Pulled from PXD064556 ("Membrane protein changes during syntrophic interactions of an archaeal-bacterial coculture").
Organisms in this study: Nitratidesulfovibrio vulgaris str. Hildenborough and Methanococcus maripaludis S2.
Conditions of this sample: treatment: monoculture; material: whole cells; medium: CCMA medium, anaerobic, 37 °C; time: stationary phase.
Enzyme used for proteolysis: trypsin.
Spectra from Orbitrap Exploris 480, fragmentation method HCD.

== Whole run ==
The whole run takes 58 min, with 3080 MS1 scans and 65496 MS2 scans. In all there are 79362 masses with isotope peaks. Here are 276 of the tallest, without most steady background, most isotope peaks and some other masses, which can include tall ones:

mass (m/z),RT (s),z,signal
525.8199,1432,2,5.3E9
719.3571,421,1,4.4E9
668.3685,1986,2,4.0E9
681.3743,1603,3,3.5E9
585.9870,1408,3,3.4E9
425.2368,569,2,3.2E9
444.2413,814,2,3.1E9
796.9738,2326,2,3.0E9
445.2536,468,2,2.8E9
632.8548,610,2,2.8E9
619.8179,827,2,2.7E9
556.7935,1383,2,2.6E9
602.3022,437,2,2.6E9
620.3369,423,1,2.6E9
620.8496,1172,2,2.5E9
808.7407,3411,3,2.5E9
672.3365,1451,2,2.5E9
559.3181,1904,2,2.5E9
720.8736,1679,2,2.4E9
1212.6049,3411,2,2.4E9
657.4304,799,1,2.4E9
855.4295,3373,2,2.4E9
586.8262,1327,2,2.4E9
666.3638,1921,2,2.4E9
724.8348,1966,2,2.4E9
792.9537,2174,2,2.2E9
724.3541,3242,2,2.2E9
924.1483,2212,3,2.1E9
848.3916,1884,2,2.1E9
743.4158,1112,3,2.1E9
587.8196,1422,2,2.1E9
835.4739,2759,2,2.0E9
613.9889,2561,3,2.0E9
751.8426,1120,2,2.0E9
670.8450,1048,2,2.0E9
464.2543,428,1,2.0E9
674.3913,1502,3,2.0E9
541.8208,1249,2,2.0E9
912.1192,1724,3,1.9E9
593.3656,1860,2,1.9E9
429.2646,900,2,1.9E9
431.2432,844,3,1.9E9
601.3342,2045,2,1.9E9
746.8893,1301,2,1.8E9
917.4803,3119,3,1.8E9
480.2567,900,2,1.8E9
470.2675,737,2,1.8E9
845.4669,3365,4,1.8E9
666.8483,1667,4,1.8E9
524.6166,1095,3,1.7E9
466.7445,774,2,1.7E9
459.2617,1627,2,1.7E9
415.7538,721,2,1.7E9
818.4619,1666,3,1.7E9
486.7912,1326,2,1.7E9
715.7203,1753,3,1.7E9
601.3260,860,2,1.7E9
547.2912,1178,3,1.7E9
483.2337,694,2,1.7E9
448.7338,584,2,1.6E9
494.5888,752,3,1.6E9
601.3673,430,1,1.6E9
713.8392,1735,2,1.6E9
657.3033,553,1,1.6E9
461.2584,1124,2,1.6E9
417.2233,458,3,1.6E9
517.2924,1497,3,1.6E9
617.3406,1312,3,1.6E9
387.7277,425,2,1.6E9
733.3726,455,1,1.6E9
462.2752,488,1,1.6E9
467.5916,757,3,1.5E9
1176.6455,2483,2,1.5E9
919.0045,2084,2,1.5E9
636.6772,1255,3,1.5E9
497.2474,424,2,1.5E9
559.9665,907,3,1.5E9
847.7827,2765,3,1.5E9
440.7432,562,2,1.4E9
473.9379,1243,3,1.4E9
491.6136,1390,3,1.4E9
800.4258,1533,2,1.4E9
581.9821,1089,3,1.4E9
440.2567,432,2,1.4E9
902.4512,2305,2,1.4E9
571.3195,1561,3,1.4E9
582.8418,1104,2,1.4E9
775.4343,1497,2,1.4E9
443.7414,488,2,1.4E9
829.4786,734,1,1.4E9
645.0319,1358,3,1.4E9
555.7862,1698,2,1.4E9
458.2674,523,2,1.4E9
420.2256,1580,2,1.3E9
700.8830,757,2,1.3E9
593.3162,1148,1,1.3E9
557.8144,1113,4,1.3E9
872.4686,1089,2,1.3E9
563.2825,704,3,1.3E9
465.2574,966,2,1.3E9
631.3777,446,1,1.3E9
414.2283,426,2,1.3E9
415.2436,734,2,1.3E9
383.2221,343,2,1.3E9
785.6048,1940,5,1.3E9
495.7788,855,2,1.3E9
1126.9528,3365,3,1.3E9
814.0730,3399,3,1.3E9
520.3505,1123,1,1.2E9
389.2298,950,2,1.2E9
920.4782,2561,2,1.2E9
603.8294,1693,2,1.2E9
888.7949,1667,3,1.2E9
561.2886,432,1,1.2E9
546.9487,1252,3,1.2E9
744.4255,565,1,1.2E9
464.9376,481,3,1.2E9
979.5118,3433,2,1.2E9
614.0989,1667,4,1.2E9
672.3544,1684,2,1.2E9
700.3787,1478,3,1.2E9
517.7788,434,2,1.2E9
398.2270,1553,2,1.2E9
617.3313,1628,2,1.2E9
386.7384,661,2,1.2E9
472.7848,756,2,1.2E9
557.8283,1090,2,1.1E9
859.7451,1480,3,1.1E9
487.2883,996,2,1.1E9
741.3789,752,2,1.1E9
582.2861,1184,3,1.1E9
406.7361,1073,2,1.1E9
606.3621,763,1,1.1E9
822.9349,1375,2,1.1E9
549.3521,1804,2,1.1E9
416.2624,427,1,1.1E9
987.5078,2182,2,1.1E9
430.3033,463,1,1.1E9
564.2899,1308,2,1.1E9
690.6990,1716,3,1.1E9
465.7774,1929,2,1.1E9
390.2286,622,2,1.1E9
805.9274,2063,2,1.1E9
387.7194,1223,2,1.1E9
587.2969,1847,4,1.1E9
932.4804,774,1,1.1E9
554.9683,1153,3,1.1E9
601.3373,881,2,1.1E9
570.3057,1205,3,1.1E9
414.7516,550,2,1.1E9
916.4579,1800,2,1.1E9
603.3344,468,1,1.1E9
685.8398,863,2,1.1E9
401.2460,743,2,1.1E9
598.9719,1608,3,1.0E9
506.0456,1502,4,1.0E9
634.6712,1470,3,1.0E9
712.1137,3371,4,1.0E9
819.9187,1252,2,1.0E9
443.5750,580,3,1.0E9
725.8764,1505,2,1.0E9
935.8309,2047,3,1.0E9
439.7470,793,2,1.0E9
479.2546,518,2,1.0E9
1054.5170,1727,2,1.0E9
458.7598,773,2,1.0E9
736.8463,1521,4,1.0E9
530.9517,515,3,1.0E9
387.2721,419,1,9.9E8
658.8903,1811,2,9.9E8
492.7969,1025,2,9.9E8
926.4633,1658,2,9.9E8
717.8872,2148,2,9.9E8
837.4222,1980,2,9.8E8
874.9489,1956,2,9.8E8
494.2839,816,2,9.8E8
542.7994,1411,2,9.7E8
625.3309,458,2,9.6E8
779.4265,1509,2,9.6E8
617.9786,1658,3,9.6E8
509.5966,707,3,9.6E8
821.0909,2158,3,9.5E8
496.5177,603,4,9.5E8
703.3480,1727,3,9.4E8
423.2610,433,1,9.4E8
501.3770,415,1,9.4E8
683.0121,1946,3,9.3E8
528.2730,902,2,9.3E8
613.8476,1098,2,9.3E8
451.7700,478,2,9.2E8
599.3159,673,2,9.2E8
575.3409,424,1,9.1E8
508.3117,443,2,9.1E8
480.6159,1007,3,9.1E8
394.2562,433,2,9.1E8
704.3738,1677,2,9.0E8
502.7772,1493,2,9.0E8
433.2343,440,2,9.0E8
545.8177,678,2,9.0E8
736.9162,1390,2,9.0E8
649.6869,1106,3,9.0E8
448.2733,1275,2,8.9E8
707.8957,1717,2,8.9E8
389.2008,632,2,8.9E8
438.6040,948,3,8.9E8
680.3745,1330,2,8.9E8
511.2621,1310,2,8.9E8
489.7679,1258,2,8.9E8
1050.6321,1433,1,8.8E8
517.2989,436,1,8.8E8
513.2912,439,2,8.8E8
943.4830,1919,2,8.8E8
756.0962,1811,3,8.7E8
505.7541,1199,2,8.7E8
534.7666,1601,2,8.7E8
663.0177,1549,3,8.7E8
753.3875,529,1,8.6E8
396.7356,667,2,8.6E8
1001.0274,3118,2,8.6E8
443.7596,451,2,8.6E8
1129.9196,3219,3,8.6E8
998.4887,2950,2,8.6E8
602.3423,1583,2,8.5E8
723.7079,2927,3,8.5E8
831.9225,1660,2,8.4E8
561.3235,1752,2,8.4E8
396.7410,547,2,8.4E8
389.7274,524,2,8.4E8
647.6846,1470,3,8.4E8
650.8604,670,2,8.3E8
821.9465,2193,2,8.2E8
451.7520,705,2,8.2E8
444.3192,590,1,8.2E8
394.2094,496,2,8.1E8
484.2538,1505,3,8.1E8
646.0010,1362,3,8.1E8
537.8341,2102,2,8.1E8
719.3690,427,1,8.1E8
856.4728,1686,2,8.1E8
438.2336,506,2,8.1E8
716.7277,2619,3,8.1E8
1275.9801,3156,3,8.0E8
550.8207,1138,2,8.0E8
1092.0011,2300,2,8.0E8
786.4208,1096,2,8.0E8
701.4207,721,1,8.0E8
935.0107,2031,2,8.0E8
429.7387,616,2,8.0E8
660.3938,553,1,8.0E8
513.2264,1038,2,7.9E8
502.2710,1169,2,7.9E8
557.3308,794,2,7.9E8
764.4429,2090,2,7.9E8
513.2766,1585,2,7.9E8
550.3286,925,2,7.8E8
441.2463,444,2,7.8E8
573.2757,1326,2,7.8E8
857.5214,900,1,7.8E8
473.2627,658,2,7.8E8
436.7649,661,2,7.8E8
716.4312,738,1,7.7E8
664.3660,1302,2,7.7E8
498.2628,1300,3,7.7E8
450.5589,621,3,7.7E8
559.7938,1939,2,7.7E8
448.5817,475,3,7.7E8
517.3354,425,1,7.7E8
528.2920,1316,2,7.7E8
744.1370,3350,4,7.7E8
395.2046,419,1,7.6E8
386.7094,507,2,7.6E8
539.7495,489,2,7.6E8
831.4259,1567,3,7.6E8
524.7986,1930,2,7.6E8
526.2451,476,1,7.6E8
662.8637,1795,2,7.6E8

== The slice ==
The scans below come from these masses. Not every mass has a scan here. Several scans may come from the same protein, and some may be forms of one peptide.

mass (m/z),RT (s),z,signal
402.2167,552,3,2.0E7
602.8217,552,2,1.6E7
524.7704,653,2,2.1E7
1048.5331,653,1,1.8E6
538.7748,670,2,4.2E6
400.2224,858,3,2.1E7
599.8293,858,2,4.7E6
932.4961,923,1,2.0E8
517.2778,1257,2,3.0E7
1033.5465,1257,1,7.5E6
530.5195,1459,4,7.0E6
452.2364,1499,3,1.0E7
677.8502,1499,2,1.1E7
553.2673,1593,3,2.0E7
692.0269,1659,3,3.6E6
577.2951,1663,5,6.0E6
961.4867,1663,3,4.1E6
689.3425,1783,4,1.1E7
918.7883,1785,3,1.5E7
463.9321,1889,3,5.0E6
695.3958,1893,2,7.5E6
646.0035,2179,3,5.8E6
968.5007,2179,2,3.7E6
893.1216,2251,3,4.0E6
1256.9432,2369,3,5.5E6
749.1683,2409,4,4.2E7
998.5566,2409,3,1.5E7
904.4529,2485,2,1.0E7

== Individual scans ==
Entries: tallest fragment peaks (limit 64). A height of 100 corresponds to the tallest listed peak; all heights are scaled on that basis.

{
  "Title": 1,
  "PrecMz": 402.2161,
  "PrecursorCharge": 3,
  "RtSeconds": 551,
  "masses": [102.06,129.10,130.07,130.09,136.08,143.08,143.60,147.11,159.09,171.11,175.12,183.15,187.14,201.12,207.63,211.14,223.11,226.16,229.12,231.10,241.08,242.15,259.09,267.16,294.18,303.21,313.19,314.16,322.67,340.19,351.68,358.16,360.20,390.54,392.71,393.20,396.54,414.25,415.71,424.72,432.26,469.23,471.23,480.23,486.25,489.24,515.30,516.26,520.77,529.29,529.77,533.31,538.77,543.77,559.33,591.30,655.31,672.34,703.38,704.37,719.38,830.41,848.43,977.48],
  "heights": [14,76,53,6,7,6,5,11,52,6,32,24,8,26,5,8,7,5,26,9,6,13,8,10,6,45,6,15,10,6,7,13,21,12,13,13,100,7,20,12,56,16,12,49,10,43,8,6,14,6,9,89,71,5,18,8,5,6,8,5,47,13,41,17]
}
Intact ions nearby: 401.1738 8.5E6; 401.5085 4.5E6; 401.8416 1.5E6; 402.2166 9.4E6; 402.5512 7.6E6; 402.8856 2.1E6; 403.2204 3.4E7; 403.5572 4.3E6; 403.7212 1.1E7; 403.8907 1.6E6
Fragment matches:
imm E: 102.06
y2-NH3++: 143.60
imm W: 159.09
y1: 175.12
internal-VE-CO: 201.12
y3-H2O++: 207.63
b2-NH3: 211.14
internal-VE: 229.12
internal-TE: 231.10
internal-EE-H2O: 241.08
internal-EE: 259.09
y4++: 267.16
y2: 303.21
b3-NH3: 340.19
y5-NH3++: 351.68
internal-VEE: 358.16
y5++: 360.20
precursor-NH3+++: 396.54
y3-H2O: 414.25
y6-H2O++: 415.71
y6++: 424.72
y3: 432.26
b4-NH3: 469.23
y7-H2O++: 480.23
b4: 486.25
y7++: 489.24
y4-H2O: 515.30
y8-H2O++: 529.77
y4: 533.31
y8++: 538.77
b5-NH3: 655.31
b5: 672.34
y5: 719.38
y6-H2O: 830.41
y6: 848.43
y7: 977.48
Putative peptide: KVEEWTEKR
Posterior probability: 0.99
Source protein: DegT/DnrJ/EryC1/StrS aminotransferase (aspB-like1, Q6M0C0)

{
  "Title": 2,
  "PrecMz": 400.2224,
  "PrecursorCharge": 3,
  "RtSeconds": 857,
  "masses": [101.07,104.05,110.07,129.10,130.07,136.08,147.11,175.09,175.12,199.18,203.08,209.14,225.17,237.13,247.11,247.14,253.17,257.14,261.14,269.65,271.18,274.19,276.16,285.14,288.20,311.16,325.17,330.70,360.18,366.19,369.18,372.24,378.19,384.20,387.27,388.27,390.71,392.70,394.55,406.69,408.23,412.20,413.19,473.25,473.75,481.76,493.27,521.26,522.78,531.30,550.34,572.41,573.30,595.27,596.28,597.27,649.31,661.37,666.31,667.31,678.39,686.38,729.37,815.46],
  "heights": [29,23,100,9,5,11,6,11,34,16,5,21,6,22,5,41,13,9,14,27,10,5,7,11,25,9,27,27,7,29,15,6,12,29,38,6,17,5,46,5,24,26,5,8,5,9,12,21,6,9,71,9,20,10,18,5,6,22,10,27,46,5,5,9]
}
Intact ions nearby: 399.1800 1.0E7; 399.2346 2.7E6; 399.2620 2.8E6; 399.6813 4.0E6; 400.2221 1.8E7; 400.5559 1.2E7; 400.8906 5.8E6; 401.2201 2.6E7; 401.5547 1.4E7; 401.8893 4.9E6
Fragment matches:
imm Q: 101.07
imm H: 110.07
imm Y: 136.08
y1: 175.12
a2: 209.14
b2: 237.13
internal-FH-CO: 257.14
b4++: 261.14
y2-NH3: 271.18
internal-FH: 285.14
y2: 288.20
b5++: 325.17
b3-H2O: 366.19
b3: 384.20
y3: 387.27
precursor-NH3+++: 394.55
b6++: 406.69
y6++: 408.23
internal-FHQ: 413.19
y7-NH3++: 473.25
y7++: 481.76
a4: 493.27
b4: 521.26
y8-NH3++: 522.78
y8++: 531.30
y4: 550.34
y5-NH3: 661.37
y5: 678.39
y6: 815.46
Putative peptide: HVFHQYVLR
Posterior probability: 0.99
Source protein: DegT/DnrJ/EryC1/StrS aminotransferase (aspB-like1, Q6M0C0)

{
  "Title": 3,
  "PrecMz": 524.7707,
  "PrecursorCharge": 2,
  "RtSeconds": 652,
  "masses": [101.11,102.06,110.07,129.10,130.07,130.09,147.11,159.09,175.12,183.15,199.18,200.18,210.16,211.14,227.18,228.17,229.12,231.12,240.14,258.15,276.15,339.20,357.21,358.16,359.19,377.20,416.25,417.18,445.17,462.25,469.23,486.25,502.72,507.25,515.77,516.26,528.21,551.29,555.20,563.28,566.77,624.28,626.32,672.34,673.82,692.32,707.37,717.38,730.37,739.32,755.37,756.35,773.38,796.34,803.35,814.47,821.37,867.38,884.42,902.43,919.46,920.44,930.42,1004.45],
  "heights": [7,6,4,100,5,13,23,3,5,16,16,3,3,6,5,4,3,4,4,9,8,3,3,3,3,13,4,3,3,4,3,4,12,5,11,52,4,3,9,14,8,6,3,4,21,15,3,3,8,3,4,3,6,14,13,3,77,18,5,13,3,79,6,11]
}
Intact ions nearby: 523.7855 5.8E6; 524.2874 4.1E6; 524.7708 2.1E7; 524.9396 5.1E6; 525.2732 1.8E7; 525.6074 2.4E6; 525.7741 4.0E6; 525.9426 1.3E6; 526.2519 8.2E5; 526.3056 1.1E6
Against scan 1, the neutral mass is about 156.10 Da lighter. Recurring here: that scan's b4 and b5. Shifted by that mass: scan 1's y2 to 147.11 (y1 here), y3 to 276.15 (y2 here), y4 to 377.20 (y3 here), y5 to 563.28 (y4 here), y6 to 692.32 (y5 here).
Fragment matches:
a1: 101.11
imm E: 102.06
y1-H2O: 129.10
y1-NH3: 130.09
y1: 147.11
imm W: 159.09
a2: 200.18
b2-H2O: 210.16
b2-NH3: 211.14
b2: 228.17
internal-VE: 229.12
y2-H2O: 258.15
y2: 276.15
b3-H2O: 339.20
b3: 357.21
internal-VEE: 358.16
y3-H2O: 359.19
y3: 377.20
internal-EWT: 417.18
internal-EEW: 445.17
b4: 486.25
precursor-H2O++: 515.77
precursor-NH3++: 516.26
y4: 563.28
b5: 672.34
y5: 692.32
b6-H2O: 755.37
b6-NH3: 756.35
b6: 773.38
y6-H2O: 803.35
y6: 821.37
b7-H2O: 884.42
b7: 902.43
y7: 920.44
Putative peptide: KVEEWTEK
Posterior probability: 0.99
Source protein: DegT/DnrJ/EryC1/StrS aminotransferase (aspB-like1, Q6M0C0)

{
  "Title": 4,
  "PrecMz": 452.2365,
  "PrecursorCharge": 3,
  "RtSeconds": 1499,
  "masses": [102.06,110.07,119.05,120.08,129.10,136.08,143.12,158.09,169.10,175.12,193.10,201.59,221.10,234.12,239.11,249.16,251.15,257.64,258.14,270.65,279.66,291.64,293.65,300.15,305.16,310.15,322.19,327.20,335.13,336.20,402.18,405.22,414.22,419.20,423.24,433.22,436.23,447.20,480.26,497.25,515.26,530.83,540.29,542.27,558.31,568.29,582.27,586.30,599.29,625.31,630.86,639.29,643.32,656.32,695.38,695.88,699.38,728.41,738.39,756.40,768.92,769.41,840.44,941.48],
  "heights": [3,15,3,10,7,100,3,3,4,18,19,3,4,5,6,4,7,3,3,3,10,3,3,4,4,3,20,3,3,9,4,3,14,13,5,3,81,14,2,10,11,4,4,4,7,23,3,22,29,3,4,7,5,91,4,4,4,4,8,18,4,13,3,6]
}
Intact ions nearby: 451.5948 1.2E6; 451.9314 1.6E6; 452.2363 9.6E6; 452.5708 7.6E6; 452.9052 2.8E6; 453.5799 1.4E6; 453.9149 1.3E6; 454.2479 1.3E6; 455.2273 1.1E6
Fragment matches:
imm H: 110.07
imm F: 120.08
imm Y: 136.08
y1-NH3: 158.09
y1: 175.12
internal-HT: 239.11
a2: 249.16
internal-LH: 251.15
b4++: 258.14
y4-NH3++: 291.64
b5++: 293.65
y4++: 300.15
y2-NH3: 305.16
internal-HTA: 310.15
y2: 322.19
internal-GYN: 335.13
b3: 414.22
y3-NH3: 419.20
internal-LHTA: 423.24
y3: 436.23
b4-H2O: 497.25
b4: 515.26
a5: 558.31
b5-H2O: 568.29
y4-NH3: 582.27
b5: 586.30
y4: 599.29
y5-NH3: 639.29
y5: 656.32
b6: 699.38
a7: 728.41
b7-H2O: 738.39
b7: 756.40
y6: 769.41
y7: 840.44
y8: 941.48
Putative peptide: YLHTALGYNFR
Posterior probability: 0.99
Source protein: DegT/DnrJ/EryC1/StrS aminotransferase (aspB-like1, Q6M0C0)

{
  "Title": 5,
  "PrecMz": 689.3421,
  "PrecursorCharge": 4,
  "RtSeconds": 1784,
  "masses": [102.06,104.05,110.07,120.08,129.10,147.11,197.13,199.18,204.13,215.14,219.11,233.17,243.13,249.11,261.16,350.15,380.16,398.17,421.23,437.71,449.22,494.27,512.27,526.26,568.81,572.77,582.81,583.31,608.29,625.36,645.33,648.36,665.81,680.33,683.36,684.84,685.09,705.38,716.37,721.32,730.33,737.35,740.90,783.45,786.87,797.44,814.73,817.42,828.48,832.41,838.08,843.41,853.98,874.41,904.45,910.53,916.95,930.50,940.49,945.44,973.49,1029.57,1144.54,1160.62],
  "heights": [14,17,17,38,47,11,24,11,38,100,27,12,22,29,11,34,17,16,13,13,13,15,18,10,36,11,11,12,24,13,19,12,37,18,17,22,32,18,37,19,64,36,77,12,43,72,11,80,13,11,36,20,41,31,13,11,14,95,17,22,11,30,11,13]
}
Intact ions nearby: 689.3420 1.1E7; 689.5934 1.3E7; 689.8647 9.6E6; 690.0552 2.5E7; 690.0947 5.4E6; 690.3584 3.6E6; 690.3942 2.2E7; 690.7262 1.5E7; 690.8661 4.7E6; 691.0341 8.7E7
Fragment matches:
a1: 102.06
imm H: 110.07
imm F: 120.08
y1-H2O: 129.10
y1: 147.11
y2: 204.13
a2: 215.14
internal-LF-CO: 233.17
b2: 243.13
internal-LF: 261.16
y8++: 437.71
internal-DHKL: 494.27
b9-H2O++: 526.26
y11++: 572.77
b10-H2O++: 582.81
b10-H2O++ isotope: 583.31
y12++: 608.29
b11++: 648.36
y13++: 665.81
precursor-H2O++++: 684.84
precursor-NH3++++: 685.09
y14-H2O++: 721.32
y14++: 730.33
y7: 737.35
y15++: 786.87
y23+++: 838.08
y16++: 843.41
y8: 874.41
b8-H2O: 904.45
y17++: 916.95
y9: 945.44
y18++: 973.49
y11: 1144.54
Putative peptide: EIADDHKLFLIEDAAQAHGAEFEGK
Posterior probability: 0.99
Source protein: DegT/DnrJ/EryC1/StrS aminotransferase (aspB-like1, Q6M0C0)

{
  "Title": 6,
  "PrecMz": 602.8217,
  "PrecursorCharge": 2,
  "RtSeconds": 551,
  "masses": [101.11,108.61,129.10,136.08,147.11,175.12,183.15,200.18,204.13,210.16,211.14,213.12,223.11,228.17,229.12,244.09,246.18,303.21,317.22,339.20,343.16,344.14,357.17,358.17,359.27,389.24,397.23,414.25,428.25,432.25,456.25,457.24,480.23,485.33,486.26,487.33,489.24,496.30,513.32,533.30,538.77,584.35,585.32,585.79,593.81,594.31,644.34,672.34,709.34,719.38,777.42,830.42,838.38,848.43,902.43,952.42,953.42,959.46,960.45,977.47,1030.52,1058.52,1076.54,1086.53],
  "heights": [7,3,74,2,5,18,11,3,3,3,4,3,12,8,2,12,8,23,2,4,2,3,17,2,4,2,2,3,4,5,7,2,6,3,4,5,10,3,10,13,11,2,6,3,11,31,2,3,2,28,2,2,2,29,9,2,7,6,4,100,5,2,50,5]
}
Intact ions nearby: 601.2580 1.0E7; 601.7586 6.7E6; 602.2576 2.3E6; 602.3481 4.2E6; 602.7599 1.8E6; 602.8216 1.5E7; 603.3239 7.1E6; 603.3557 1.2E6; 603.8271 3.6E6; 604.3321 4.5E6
Same neutral mass as scan 1, in a different charge state and at about the same time. Recurring here: that scan's y2, y3, y4, y5, y6, y7, y7++ and y8++.
Fragment matches:
a1: 101.11
y1: 175.12
a2: 200.18
b2-H2O: 210.16
b2-NH3: 211.14
b2: 228.17
internal-VE: 229.12
y2: 303.21
b3-H2O: 339.20
y3: 432.25
y7-H2O++: 480.23
b4: 486.26
y7++: 489.24
y4: 533.30
y8++: 538.77
precursor-H2O++: 593.81
precursor-NH3++: 594.31
a5: 644.34
b5: 672.34
y5: 719.38
y6-H2O: 830.42
y6: 848.43
b7: 902.43
y7-H2O: 959.46
y7-NH3: 960.45
y7: 977.47
b8: 1030.52
y8-H2O: 1058.52
y8: 1076.54
Putative peptide: KVEEWTEKR
Posterior probability: 0.99
Source protein: DegT/DnrJ/EryC1/StrS aminotransferase (aspB-like1, Q6M0C0)

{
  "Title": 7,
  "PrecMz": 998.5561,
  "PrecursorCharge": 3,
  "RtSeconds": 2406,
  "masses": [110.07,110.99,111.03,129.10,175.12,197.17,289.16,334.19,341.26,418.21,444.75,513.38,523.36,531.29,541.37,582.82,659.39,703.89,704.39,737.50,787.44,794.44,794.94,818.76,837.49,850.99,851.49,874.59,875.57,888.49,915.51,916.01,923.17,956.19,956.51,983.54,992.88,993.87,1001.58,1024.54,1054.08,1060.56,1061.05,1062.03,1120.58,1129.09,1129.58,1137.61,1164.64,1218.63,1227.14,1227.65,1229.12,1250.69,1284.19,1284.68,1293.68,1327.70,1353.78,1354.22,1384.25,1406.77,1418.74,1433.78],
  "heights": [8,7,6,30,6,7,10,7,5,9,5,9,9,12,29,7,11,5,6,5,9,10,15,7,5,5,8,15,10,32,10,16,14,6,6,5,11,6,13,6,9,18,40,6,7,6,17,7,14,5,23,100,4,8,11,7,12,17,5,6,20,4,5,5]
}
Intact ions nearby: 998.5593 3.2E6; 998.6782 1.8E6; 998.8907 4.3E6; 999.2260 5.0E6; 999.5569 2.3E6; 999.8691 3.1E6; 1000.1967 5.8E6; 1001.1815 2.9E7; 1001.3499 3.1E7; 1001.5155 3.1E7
Fragment matches:
imm H: 110.07
y1: 175.12
y2: 289.16
internal-PVH: 334.19
b3: 341.26
y3: 418.21
y7++: 444.75
a5: 513.38
b5-H2O: 523.36
y4: 531.29
b5: 541.37
y9++: 582.82
y5: 659.39
y11++: 703.89
y11++ isotope: 704.39
b7: 737.50
y6: 787.44
b15++: 794.44
b15++ isotope: 794.94
b16++: 850.99
b16++ isotope: 851.49
y7: 888.49
b17++: 915.51
precursor-NH3+++: 992.88
y8: 1001.58
y19-NH3++: 1120.58
y9: 1164.64
y21-NH3++: 1218.63
y21++: 1227.14
y10: 1293.68
y11: 1406.77
Putative peptide: KVLSLPVHPSVSLDDIEYITQKIENR
Posterior probability: 0.99
Source protein: DegT/DnrJ/EryC1/StrS aminotransferase (aspB-like1, Q6M0C0)

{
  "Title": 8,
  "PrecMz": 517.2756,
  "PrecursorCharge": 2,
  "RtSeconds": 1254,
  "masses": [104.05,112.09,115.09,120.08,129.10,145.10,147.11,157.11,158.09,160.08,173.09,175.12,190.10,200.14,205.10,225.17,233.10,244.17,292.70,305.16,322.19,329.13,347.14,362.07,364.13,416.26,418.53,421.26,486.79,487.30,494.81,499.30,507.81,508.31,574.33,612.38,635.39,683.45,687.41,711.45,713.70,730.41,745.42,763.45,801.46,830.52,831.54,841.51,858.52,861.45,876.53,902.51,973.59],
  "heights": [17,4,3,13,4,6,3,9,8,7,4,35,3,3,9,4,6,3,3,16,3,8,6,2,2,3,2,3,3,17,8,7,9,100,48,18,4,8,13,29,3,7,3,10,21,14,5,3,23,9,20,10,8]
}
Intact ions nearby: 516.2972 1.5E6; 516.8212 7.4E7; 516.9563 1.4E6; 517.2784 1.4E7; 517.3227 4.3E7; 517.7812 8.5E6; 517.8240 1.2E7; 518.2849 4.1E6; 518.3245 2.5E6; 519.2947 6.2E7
Fragment matches:
imm M: 104.05
imm R-NH3: 112.09
y1-H2O: 157.11
y1-NH3: 158.09
y1: 175.12
a2: 205.10
b2: 233.10
b3-H2O: 329.13
b3: 347.14
y4: 416.26
y5: 487.30
y6: 574.33
y8: 801.46
y9: 902.51
Putative peptide: MTNISAAIGR
Posterior probability: 0.90
Source protein: DegT/DnrJ/EryC1/StrS aminotransferase (aspB-like1, Q6M0C0)
Probably co-isolated: RLQTIVFR (2+), giving y2 322.19, b4 499.30, b5 612.38, y5 635.39, b6 711.45, y6 763.45, b7 858.52, y7 876.53

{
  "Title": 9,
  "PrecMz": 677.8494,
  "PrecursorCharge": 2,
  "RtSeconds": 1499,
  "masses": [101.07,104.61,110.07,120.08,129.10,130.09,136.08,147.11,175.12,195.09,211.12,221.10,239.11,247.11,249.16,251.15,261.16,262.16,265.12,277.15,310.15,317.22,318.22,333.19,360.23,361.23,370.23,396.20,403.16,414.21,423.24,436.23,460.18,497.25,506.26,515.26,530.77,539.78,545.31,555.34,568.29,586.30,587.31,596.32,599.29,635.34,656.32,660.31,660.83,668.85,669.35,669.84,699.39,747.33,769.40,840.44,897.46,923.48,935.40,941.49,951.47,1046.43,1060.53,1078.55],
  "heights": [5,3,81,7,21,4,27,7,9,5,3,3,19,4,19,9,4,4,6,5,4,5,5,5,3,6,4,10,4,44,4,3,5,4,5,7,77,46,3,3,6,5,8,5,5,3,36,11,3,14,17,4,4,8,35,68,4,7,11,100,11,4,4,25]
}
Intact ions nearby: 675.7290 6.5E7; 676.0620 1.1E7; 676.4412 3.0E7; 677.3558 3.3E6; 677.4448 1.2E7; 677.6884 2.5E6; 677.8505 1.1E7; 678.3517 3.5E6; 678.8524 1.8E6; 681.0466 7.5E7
The same neutral mass as scan 4, in a different charge state and at about the same time. Shared peaks include that scan's b6, y1, y3, y4, y5, y6, y7 and y8.
Fragment matches:
imm H: 110.07
imm F: 120.08
imm Y: 136.08
y1: 175.12
internal-HT-CO: 211.12
internal-HT-H2O: 221.10
internal-HT: 239.11
a2: 249.16
internal-LH: 251.15
b2: 277.15
internal-HTA: 310.15
b3-H2O: 396.20
b3: 414.21
internal-LHTA: 423.24
y3: 436.23
b4-H2O: 497.25
b4: 515.26
y9-H2O++: 530.77
y9++: 539.78
b5-H2O: 568.29
b5: 586.30
y10-H2O++: 587.31
y10++: 596.32
y4: 599.29
y5: 656.32
precursor-H2O++: 668.85
precursor-H2O++ isotope: 669.35
b6: 699.39
y6: 769.40
y7: 840.44
y8-H2O: 923.48
y8: 941.49
y9-H2O: 1060.53
y9: 1078.55
Putative peptide: YLHTALGYNFR
Posterior probability: 0.99
Source protein: DegT/DnrJ/EryC1/StrS aminotransferase (aspB-like1, Q6M0C0)

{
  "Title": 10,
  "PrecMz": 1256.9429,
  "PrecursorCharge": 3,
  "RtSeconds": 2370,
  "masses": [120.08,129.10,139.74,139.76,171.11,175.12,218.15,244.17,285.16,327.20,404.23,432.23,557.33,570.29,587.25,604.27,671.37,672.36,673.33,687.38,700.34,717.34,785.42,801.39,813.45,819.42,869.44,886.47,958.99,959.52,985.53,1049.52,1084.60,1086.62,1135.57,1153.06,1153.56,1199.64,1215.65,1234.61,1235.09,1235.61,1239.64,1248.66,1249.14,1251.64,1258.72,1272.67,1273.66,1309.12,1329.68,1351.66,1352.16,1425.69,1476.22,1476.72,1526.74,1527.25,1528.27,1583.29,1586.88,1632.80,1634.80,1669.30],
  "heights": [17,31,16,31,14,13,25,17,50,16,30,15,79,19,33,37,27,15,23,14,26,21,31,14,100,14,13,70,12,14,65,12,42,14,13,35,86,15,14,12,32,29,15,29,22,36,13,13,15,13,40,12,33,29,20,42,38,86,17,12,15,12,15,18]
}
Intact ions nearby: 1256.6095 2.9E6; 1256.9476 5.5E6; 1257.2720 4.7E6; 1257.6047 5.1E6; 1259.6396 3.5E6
Fragment matches:
imm F: 120.08
y1-H2O: 129.10
b2: 171.11
y2: 218.15
b3: 285.16
internal-PTK: 327.20
a4: 404.23
b4: 432.23
y5: 557.33
b6-NH3: 587.25
b6: 604.27
y6: 671.37
b7-NH3: 700.34
y7: 785.42
b8-NH3: 801.39
y8-NH3: 869.44
y8: 886.47
y9: 985.53
y10: 1084.60
b11: 1153.56
y11: 1215.65
y23++: 1235.09
y12: 1272.67
y12 isotope: 1273.66
y13: 1329.68
y26++: 1425.69
y27++: 1476.22
y27++ isotope: 1476.72
y28++: 1526.74
y28++ isotope: 1527.25
y29++: 1583.29
y16: 1632.80
y31++: 1669.30
Putative peptide: IGNFGDITTFSFYPTKN(deam)MTSSEGGMVVTNNPEIAK
Posterior probability: 0.50
Other candidates: IGNFGDITTFSFYPTKNMTSSEGGMVVTNNPEIAK with an M+1 precursor [0.15]
Deamidation and a 13C precursor both add about 1 Da.
Source protein: DegT/DnrJ/EryC1/StrS aminotransferase (aspB-like1, Q6M0C0), if the peptide is right

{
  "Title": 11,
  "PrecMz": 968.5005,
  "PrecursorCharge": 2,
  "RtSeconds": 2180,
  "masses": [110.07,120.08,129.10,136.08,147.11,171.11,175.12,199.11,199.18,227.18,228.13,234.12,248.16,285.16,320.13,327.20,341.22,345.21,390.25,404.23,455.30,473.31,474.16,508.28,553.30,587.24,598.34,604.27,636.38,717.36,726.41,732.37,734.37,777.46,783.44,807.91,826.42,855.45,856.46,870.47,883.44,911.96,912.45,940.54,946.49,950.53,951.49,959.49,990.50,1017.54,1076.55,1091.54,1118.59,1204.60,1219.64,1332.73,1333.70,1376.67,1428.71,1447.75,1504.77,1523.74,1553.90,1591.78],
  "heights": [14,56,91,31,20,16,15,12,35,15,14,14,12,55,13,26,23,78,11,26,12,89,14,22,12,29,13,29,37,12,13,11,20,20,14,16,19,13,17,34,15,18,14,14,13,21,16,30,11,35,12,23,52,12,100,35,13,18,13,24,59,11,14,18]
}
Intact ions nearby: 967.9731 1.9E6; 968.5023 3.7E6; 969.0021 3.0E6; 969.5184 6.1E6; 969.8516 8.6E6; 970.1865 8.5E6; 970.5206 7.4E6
Fragment matches: no assignments
Putative peptide: unassigned

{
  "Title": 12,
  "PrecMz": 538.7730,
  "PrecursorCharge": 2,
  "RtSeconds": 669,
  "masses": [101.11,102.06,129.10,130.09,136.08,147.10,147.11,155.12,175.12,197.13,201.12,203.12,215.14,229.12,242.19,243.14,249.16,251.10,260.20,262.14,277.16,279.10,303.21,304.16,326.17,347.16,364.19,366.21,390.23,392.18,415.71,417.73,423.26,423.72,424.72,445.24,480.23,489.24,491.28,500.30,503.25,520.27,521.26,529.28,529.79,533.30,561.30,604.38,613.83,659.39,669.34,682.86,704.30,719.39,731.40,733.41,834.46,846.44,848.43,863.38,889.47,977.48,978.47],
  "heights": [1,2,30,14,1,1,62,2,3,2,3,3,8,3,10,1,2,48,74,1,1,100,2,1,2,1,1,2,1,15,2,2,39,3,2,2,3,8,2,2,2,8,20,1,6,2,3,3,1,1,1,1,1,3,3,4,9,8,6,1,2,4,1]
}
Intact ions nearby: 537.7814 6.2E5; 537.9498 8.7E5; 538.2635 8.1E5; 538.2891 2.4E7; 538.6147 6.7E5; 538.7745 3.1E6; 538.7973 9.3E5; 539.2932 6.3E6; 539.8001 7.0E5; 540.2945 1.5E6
Compared with scan 1, this peptide measures about 128.10 Da lighter. Recurring here: that scan's y1, y2, y4, y5, y6, y6++, y7 and y7++.
Fragment matches:
imm K: 101.11
imm E: 102.06
y1: 175.12
a2: 201.12
b2: 229.12
y2: 303.21
y6-H2O++: 415.71
y6++: 424.72
y7-H2O++: 480.23
y7++: 489.24
y4: 533.30
y5: 719.39
y6: 848.43
y7: 977.48
Putative peptide: VEEWTEKR
Posterior probability: 0.90
Source protein: DegT/DnrJ/EryC1/StrS aminotransferase (aspB-like1, Q6M0C0)

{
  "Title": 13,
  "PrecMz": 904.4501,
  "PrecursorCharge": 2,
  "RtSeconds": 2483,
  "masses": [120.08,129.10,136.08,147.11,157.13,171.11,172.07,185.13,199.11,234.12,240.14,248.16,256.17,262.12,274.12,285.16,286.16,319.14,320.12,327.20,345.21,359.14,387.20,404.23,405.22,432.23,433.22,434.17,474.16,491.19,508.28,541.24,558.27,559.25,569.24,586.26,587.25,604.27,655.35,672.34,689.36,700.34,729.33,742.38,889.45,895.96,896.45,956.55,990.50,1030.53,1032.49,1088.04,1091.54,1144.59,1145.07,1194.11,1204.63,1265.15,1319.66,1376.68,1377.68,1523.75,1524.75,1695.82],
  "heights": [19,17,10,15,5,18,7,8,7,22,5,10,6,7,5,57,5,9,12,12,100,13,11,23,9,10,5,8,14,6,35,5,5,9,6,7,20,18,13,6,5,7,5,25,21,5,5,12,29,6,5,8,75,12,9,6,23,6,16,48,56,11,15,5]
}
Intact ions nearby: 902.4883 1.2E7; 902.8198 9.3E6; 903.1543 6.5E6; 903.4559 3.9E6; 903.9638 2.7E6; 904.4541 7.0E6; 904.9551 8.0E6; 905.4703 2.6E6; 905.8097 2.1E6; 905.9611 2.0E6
Fragment matches:
imm F: 120.08
y1-H2O: 129.10
imm Y: 136.08
y1: 147.11
b2: 171.11
internal-GN: 172.07
internal-PT: 199.11
internal-NF-CO: 234.12
y2: 248.16
internal-NF: 262.12
b3: 285.16
internal-GNF: 319.14
internal-FGD: 320.12
y3-H2O: 327.20
y3: 345.21
a4: 404.23
b4: 432.23
internal-NFGD: 434.17
y4: 508.28
b6-H2O: 586.26
b6-NH3: 587.25
b6: 604.27
y5: 655.35
b7-NH3: 700.34
y6: 742.38
y7: 889.45
y8: 990.50
y9: 1091.54
y10: 1204.63
y11: 1319.66
y12: 1376.68
y12 isotope: 1377.68
y13: 1523.75
y13 isotope: 1524.75
Putative peptide: IGNFGDITTFSFYPTK
Posterior probability: 0.99
Source protein: DegT/DnrJ/EryC1/StrS aminotransferase (aspB-like1, Q6M0C0)

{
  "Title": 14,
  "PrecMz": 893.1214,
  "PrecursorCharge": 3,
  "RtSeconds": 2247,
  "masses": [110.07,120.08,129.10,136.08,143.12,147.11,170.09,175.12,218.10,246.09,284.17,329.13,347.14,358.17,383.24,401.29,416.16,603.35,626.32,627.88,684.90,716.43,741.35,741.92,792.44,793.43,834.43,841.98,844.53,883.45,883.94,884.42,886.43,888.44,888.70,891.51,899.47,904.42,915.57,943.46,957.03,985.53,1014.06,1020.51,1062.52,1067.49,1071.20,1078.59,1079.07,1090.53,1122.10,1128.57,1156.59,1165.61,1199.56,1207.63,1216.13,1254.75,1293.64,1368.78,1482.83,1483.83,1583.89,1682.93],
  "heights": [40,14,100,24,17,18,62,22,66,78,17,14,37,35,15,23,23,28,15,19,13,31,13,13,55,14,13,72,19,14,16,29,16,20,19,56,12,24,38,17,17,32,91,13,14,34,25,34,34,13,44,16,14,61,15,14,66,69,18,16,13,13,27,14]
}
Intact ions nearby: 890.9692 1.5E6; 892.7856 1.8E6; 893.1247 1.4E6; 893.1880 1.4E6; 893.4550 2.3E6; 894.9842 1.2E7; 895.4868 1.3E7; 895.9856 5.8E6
Fragment matches:
y1: 175.12
a2: 218.10
b2: 246.09
b3-H2O: 329.13
b3: 347.14
y3: 401.29
b4-H2O: 416.16
y5: 603.35
y11++: 627.88
y12++: 684.90
y6: 716.43
y13++: 741.92
y14++: 792.44
y15++: 841.98
y7: 844.53
y16++: 891.51
y8: 915.57
y17++: 957.03
y18++: 985.53
y19++: 1014.06
y20++: 1078.59
y21++: 1122.10
y22++: 1165.61
y23-NH3++: 1207.63
y23++: 1216.13
y11: 1254.75
y12: 1368.78
y13: 1482.83
y13 isotope: 1483.83
y14: 1583.89
y15: 1682.93
Putative peptide: NMTSSEGGMVVTNNPEIAKISDLIR with an M+1 precursor
Posterior probability: 0.99
Source protein: DegT/DnrJ/EryC1/StrS aminotransferase (aspB-like1, Q6M0C0)

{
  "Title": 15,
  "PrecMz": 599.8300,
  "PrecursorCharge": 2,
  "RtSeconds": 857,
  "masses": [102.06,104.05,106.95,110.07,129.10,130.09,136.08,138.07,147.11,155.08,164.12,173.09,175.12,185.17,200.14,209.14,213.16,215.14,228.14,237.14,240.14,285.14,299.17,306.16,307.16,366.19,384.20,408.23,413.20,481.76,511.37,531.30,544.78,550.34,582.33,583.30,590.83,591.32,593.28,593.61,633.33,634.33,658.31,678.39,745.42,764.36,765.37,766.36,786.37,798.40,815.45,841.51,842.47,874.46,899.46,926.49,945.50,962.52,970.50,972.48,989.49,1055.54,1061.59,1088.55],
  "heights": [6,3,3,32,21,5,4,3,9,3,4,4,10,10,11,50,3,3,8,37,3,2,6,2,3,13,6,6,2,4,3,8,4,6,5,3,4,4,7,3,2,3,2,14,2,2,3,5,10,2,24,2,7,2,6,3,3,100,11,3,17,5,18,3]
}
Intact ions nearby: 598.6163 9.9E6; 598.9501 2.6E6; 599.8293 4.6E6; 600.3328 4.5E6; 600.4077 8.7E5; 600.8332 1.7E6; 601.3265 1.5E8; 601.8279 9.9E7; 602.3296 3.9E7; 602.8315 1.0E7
The same neutral mass as scan 2, in a different charge state and at about the same time. The peaks in common include that scan's b3, y1, y4, y5, y6, y6++, y7++ and y8++.
Fragment matches:
imm H: 110.07
imm Y: 136.08
y1: 175.12
internal-VL-CO: 185.17
a2: 209.14
internal-VL: 213.16
b2: 237.14
internal-FH: 285.14
b3-H2O: 366.19
b3: 384.20
y6++: 408.23
y7++: 481.76
y8++: 531.30
y4: 550.34
y5: 678.39
y6: 815.45
y7-NH3: 945.50
y7: 962.52
y8: 1061.59
Putative peptide: HVFHQYVLR
Posterior probability: 0.99
Source protein: DegT/DnrJ/EryC1/StrS aminotransferase (aspB-like1, Q6M0C0)
Probably co-isolated: NIALGASESAHK (2+), giving y1 147.11, b2 228.14, b3 299.17, y6 658.31, y8 786.37, y9 899.46, y10 970.50

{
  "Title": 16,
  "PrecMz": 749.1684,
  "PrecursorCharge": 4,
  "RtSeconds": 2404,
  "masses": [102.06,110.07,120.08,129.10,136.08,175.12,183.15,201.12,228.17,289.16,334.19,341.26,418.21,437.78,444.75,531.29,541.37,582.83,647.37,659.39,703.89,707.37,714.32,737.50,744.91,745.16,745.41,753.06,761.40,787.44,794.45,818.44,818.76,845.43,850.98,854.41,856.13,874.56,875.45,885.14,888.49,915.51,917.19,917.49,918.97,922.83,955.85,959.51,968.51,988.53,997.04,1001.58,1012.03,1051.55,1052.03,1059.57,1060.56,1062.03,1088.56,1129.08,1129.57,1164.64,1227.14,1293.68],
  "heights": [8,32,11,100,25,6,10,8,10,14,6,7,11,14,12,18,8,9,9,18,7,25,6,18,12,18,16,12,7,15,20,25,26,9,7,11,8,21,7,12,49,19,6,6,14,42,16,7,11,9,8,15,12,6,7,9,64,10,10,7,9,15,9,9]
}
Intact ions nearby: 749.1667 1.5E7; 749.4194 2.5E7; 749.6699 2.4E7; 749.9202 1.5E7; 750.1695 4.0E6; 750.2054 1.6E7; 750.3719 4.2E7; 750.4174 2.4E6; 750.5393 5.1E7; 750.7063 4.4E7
Same neutral mass as scan 7, in a different charge state and at about the same time. Shared peaks include that scan's y7, y7++, y8, y9, y9++, y10, y11++ and y21++.
Fragment matches:
imm E: 102.06
imm H: 110.07
imm Y: 136.08
y1: 175.12
internal-LS: 201.12
b2: 228.17
y2: 289.16
internal-PVH: 334.19
b3: 341.26
y3: 418.21
b8++: 437.78
y7++: 444.75
y4: 531.29
b5: 541.37
y9++: 582.83
y5: 659.39
y11++: 703.89
y18+++: 707.37
b7: 737.50
precursor-NH3++++: 744.91
precursor-NH3++++ isotope: 745.16
precursor-NH3++++ 2nd isotope: 745.41
y19+++: 753.06
y12++: 761.40
y6: 787.44
b15++: 794.45
y21+++: 818.44
b16++: 850.98
y22+++: 856.13
b8: 874.56
y14++: 875.45
y23+++: 885.14
y7: 888.49
b17++: 915.51
y15++: 918.97
y24+++: 922.83
y25+++: 955.85
y16-H2O++: 959.51
y16++: 968.51
b18-NH3++: 988.53
b18++: 997.04
y8: 1001.58
y17++: 1012.03
y18-H2O++: 1051.55
y18-NH3++: 1052.03
y18++: 1060.56
y19++: 1129.08
y9: 1164.64
y21++: 1227.14
y10: 1293.68
Putative peptide: KVLSLPVHPSVSLDDIEYITQKIENR
Posterior probability: 0.99
Source protein: DegT/DnrJ/EryC1/StrS aminotransferase (aspB-like1, Q6M0C0)

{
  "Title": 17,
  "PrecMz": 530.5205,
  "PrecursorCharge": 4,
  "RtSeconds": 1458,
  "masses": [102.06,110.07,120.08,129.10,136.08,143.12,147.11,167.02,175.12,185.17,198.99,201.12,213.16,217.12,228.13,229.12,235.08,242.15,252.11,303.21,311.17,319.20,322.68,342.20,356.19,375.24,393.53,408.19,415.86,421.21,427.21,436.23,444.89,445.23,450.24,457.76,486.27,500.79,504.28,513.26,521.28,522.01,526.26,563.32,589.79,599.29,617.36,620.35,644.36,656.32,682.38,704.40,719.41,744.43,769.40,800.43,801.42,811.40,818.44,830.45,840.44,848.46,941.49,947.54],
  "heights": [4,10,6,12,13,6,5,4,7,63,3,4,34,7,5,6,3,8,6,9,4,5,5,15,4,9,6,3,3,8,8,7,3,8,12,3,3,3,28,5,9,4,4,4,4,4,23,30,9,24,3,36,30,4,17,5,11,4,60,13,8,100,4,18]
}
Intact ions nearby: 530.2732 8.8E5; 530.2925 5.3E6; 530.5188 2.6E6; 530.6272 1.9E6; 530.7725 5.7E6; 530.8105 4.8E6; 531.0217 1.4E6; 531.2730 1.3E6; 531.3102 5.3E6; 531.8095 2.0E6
Relative to scan 4, the neutral mass is about 764.37 Da heavier. Shared peaks include that scan's y1, y3, y4, y5, y6, y7 and y8.
Fragment matches:
imm E: 102.06
imm H: 110.07
imm F: 120.08
imm Y: 136.08
y1: 175.12
b2-NH3: 235.08
b2: 252.11
b10+++: 393.53
b11+++: 427.21
y3: 436.23
precursor-NH3++++: 526.26
b10++: 589.79
y4: 599.29
y5: 656.32
y6: 769.40
y7: 840.44
y8: 941.49
Putative peptide: NHGQAEKYLHTALGYNFR
Posterior probability: 0.90
Source protein: DegT/DnrJ/EryC1/StrS aminotransferase (aspB-like1, Q6M0C0)
Probably co-isolated: IVEVGIMATK (2+), giving y1 147.11, b2 213.16, b3 342.20, y4 450.24, y5 563.32, y6 620.35, y7 719.41, y8 848.46

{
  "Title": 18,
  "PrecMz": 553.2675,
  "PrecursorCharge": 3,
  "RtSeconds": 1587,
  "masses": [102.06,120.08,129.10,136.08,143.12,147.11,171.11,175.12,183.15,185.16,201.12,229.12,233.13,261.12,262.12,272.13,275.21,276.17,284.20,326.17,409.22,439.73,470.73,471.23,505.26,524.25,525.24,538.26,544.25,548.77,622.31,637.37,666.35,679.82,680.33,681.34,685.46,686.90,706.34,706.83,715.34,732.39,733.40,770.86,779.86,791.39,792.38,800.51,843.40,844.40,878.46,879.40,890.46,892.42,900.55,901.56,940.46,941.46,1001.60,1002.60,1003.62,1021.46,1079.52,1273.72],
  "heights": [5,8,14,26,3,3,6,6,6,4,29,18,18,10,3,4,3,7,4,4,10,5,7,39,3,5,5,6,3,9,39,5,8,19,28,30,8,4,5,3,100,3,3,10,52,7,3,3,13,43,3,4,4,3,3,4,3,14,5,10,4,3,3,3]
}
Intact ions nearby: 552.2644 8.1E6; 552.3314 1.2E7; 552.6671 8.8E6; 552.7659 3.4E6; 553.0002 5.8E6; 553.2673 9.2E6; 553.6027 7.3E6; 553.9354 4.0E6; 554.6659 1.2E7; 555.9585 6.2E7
Fragment matches:
imm E: 102.06
imm F: 120.08
y1: 175.12
a2: 201.12
b2: 229.12
y4-NH3++: 261.12
y3: 409.22
y8++: 505.26
y4: 538.26
y9++: 548.77
y10++: 622.31
y11++: 679.82
y12-H2O++: 706.34
y12-NH3++: 706.83
y12++: 715.34
y13-H2O++: 770.86
y13++: 779.86
y7-NH3: 879.40
y9-NH3: 1079.52
Putative peptide: VEADFSLSRDEFSR
Posterior probability: 0.99
Source protein: DegT/DnrJ/EryC1/StrS aminotransferase (aspB-like1, Q6M0C0)

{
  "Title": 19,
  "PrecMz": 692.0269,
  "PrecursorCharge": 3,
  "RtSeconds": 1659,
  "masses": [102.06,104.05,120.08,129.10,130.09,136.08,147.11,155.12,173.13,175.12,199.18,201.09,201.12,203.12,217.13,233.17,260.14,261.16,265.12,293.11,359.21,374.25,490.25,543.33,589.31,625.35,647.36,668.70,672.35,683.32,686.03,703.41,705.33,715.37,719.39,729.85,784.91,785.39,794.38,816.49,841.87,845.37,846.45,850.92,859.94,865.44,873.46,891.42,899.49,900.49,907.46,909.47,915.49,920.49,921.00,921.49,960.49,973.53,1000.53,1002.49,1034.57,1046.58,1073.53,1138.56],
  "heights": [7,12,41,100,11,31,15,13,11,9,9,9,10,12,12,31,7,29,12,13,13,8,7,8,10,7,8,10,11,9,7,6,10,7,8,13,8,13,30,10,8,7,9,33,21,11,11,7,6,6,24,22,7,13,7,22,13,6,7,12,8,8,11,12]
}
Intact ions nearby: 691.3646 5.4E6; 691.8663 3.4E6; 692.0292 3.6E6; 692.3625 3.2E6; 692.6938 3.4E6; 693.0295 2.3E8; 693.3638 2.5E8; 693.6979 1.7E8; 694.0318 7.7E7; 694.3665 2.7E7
Fragment matches:
imm E: 102.06
imm F: 120.08
y1-H2O: 129.10
y1-NH3: 130.09
y1: 147.11
a2: 233.17
b2: 261.16
b3: 374.25
y13++: 672.35
precursor-H2O+++: 686.03
y14++: 729.85
y15++: 794.38
y16++: 850.92
y8: 865.44
b8: 873.46
b17-H2O++: 891.42
y17++: 907.46
y9: 1002.49
y10: 1073.53
Putative peptide: LFLIEDAAQAHGAEFEGKK
Posterior probability: 0.99
Source protein: DegT/DnrJ/EryC1/StrS aminotransferase (aspB-like1, Q6M0C0)

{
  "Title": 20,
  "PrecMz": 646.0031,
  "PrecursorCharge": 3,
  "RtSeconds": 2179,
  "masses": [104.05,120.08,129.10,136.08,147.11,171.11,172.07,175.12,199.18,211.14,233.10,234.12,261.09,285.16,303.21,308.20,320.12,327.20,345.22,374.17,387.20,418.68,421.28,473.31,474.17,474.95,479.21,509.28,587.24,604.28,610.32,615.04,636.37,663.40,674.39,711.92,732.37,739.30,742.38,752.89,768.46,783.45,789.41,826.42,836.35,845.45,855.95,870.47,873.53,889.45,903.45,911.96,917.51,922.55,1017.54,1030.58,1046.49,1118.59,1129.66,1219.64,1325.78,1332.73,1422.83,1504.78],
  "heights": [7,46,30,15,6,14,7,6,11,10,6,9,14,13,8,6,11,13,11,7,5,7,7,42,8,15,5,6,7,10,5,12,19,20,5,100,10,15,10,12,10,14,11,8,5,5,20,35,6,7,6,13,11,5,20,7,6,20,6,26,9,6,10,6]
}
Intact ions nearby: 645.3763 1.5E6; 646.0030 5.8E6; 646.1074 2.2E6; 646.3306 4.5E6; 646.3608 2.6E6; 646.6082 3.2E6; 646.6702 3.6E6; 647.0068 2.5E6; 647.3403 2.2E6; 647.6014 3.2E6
Fragment matches: no assignments
Putative peptide: no reliable match
Part of the spectrum fits: MELSYDPPIIPPVVLKDEIEKR (4+), giving y1 175.12, b2 261.09, y2 303.21, b3 374.17, y5 674.39, b6 739.30, y6 789.41, b7 836.35, y8 1030.58, b9 1046.49, y9 1129.66, y11 1325.78, y12 1422.83

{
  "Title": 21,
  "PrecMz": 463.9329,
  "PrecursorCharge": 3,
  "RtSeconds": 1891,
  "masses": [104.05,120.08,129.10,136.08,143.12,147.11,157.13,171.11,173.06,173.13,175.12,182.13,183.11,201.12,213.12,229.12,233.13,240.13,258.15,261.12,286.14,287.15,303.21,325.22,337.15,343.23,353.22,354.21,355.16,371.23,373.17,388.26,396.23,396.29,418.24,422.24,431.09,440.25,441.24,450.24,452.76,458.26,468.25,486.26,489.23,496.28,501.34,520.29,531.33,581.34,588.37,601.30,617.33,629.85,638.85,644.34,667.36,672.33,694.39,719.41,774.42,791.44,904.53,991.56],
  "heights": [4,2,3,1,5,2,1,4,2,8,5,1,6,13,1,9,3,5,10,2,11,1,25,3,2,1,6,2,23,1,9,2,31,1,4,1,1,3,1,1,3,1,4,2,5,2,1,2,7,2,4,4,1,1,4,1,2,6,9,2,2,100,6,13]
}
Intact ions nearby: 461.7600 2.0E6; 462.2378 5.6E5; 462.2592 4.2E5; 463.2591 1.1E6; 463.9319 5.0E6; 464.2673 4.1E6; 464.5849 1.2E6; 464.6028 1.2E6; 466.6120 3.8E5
Fragment matches:
imm Y: 136.08
internal-GL-CO: 143.12
internal-GL: 171.11
internal-DG: 173.06
y1: 175.12
a2: 201.12
b2: 229.12
internal-PY-CO: 233.13
a3: 258.15
internal-PY: 261.12
b3: 286.14
y2: 303.21
internal-GLSI: 371.23
internal-DGLS: 373.17
y6++: 396.23
y3: 418.24
precursor-NH3+++: 458.26
b5-H2O: 468.25
b5: 486.26
internal-PYLD: 489.23
y8++: 496.28
y4: 531.33
y10++: 581.34
internal-PYLDK: 617.33
y11-H2O++: 629.85
y11++: 638.85
y5: 694.39
y6-NH3: 774.42
y6: 791.44
y7: 904.53
y8: 991.56
Putative peptide: IDGLSIPYLDKR
Posterior probability: 0.99
Source protein: DegT/DnrJ/EryC1/StrS aminotransferase (aspB-like1, Q6M0C0)

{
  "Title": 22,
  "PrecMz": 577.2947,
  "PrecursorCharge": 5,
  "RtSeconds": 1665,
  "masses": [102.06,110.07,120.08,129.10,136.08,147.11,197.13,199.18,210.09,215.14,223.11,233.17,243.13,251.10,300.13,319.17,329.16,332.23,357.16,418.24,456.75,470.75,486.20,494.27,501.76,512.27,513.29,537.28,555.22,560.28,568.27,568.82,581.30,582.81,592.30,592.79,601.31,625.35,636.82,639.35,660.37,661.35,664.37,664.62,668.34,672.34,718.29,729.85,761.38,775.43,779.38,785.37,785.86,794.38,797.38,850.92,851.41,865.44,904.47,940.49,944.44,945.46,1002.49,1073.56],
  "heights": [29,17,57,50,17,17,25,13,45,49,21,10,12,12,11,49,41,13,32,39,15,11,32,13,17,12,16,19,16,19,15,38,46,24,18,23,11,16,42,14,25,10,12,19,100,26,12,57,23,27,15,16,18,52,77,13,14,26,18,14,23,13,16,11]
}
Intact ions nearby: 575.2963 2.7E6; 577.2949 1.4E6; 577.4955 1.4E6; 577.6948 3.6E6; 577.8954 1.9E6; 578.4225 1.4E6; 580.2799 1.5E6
Relative to scan 5, this peptide measures about 128.10 Da heavier. The peaks in common include that scan's b2 and y1. Moved by the same mass, divided by the ion's charge: scan 5's y2 to 332.23 (y3 here), y7 to 865.44 (y8 here), y8 to 1002.49 (y9 here), y8++ to 501.76 (y9++ here), y11++ to 636.82 (y12++ here).
Fragment matches:
a1: 102.06
imm H: 110.07
imm F: 120.08
y1-H2O: 129.10
y1: 147.11
a2: 215.14
b2: 243.13
y3: 332.23
internal-DHKL: 494.27
y9++: 501.76
y10++: 537.28
b10-H2O++: 582.81
y11-H2O++: 592.30
y11-NH3++: 592.79
y11++: 601.31
y12++: 636.82
b11-H2O++: 639.35
y13++: 672.34
y14++: 729.85
b13-H2O++: 761.38
y15-H2O++: 785.37
y15-NH3++: 785.86
y15++: 794.38
y16++: 850.92
y8: 865.44
y9: 1002.49
Putative peptide: EIADDHKLFLIEDAAQAHGAEFEGKK
Posterior probability: 0.90
Source protein: DegT/DnrJ/EryC1/StrS aminotransferase (aspB-like1, Q6M0C0)

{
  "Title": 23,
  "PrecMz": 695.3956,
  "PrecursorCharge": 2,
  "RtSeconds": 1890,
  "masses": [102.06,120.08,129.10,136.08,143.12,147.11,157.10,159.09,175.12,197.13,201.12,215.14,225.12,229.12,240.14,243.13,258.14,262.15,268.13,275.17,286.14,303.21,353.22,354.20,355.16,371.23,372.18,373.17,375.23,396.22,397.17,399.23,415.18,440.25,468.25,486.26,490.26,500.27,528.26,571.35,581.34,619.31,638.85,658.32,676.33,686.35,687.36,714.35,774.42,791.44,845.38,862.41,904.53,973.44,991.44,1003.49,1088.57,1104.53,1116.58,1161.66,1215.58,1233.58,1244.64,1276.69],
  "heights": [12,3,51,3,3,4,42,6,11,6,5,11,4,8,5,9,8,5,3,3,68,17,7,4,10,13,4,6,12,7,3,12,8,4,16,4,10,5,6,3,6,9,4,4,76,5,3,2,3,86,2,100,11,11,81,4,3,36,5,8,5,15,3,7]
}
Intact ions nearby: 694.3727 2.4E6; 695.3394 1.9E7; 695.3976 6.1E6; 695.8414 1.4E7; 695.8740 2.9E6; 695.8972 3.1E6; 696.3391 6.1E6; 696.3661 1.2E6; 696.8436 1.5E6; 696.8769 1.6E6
Same neutral mass as scan 21, at another charge and at about the same time. Recurring here: scan 21's b3, b5, y1, y2, y6, y6++, y7 and y11++.
Fragment matches:
imm Y: 136.08
y1: 175.12
a2: 201.12
b2: 229.12
a3: 258.14
b3-H2O: 268.13
b3: 286.14
y2: 303.21
a4: 371.23
internal-DGLS: 373.17
y6++: 396.22
b4: 399.23
b5-H2O: 468.25
b5: 486.26
y11++: 638.85
y6-NH3: 774.42
y6: 791.44
y7: 904.53
y10: 1161.66
y11: 1276.69
Putative peptide: IDGLSIPYLDKR
Posterior probability: 0.99
Source protein: DegT/DnrJ/EryC1/StrS aminotransferase (aspB-like1, Q6M0C0)
Probably co-isolated: GVEIEWGEDLSR (2+), giving b2 157.10, y2 262.15, y3 375.23, y4 490.26, b5 528.26, y5 619.31, y6 676.33, b6 714.35, y7 862.41, y9 1104.53, y10 1233.58

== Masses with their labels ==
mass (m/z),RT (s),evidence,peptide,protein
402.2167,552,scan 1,KVEEWTEKR,aspB-like1
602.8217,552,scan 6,KVEEWTEKR,aspB-like1
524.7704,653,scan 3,KVEEWTEK,aspB-like1
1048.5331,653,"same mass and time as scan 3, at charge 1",KVEEWTEK,aspB-like1
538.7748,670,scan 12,VEEWTEKR,aspB-like1
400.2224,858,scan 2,HVFHQYVLR,aspB-like1
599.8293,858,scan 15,HVFHQYVLR,aspB-like1
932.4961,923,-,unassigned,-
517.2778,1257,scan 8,MTNISAAIGR,aspB-like1
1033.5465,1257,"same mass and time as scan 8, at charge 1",MTNISAAIGR,aspB-like1
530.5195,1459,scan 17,NHGQAEKYLHTALGYNFR,aspB-like1
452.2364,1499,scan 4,YLHTALGYNFR,aspB-like1
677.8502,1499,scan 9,YLHTALGYNFR,aspB-like1
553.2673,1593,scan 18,VEADFSLSRDEFSR,aspB-like1
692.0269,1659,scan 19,LFLIEDAAQAHGAEFEGKK,aspB-like1
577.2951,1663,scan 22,EIADDHKLFLIEDAAQAHGAEFEGKK,aspB-like1
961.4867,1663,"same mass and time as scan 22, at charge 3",EIADDHKLFLIEDAAQAHGAEFEGKK,aspB-like1
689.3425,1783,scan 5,EIADDHKLFLIEDAAQAHGAEFEGK,aspB-like1
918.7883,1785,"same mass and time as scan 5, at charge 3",EIADDHKLFLIEDAAQAHGAEFEGK,aspB-like1
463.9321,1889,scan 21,IDGLSIPYLDKR,aspB-like1
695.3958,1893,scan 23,IDGLSIPYLDKR,aspB-like1
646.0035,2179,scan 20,unassigned,-
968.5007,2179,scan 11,unassigned,-
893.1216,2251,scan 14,NMTSSEGGMVVTNNPEIAKISDLIR with an M+1 precursor,aspB-like1
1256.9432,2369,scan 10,IGNFGDITTFSFYPTKN(deam)MTSSEGGMVVTNNPEIAK (uncertain),"aspB-like1, if the peptide is right"
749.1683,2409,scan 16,KVLSLPVHPSVSLDDIEYITQKIENR,aspB-like1
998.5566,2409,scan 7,KVLSLPVHPSVSLDDIEYITQKIENR,aspB-like1
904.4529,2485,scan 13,IGNFGDITTFSFYPTK,aspB-like1

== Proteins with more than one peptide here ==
- Scans 1, 2, 3, 4, 5, 6, 7, 8, 9, 12, 13, 14, 15, 16, 17, 18, 19, 21, 22 and 23: 15 peptides of DegT/DnrJ/EryC1/StrS aminotransferase (aspB-like1, Q6M0C0). These scans cover residues 139-233, 238-246, 260-271, 274-296 and 338-363 of its 367 residues. Scan 10 may belong here too.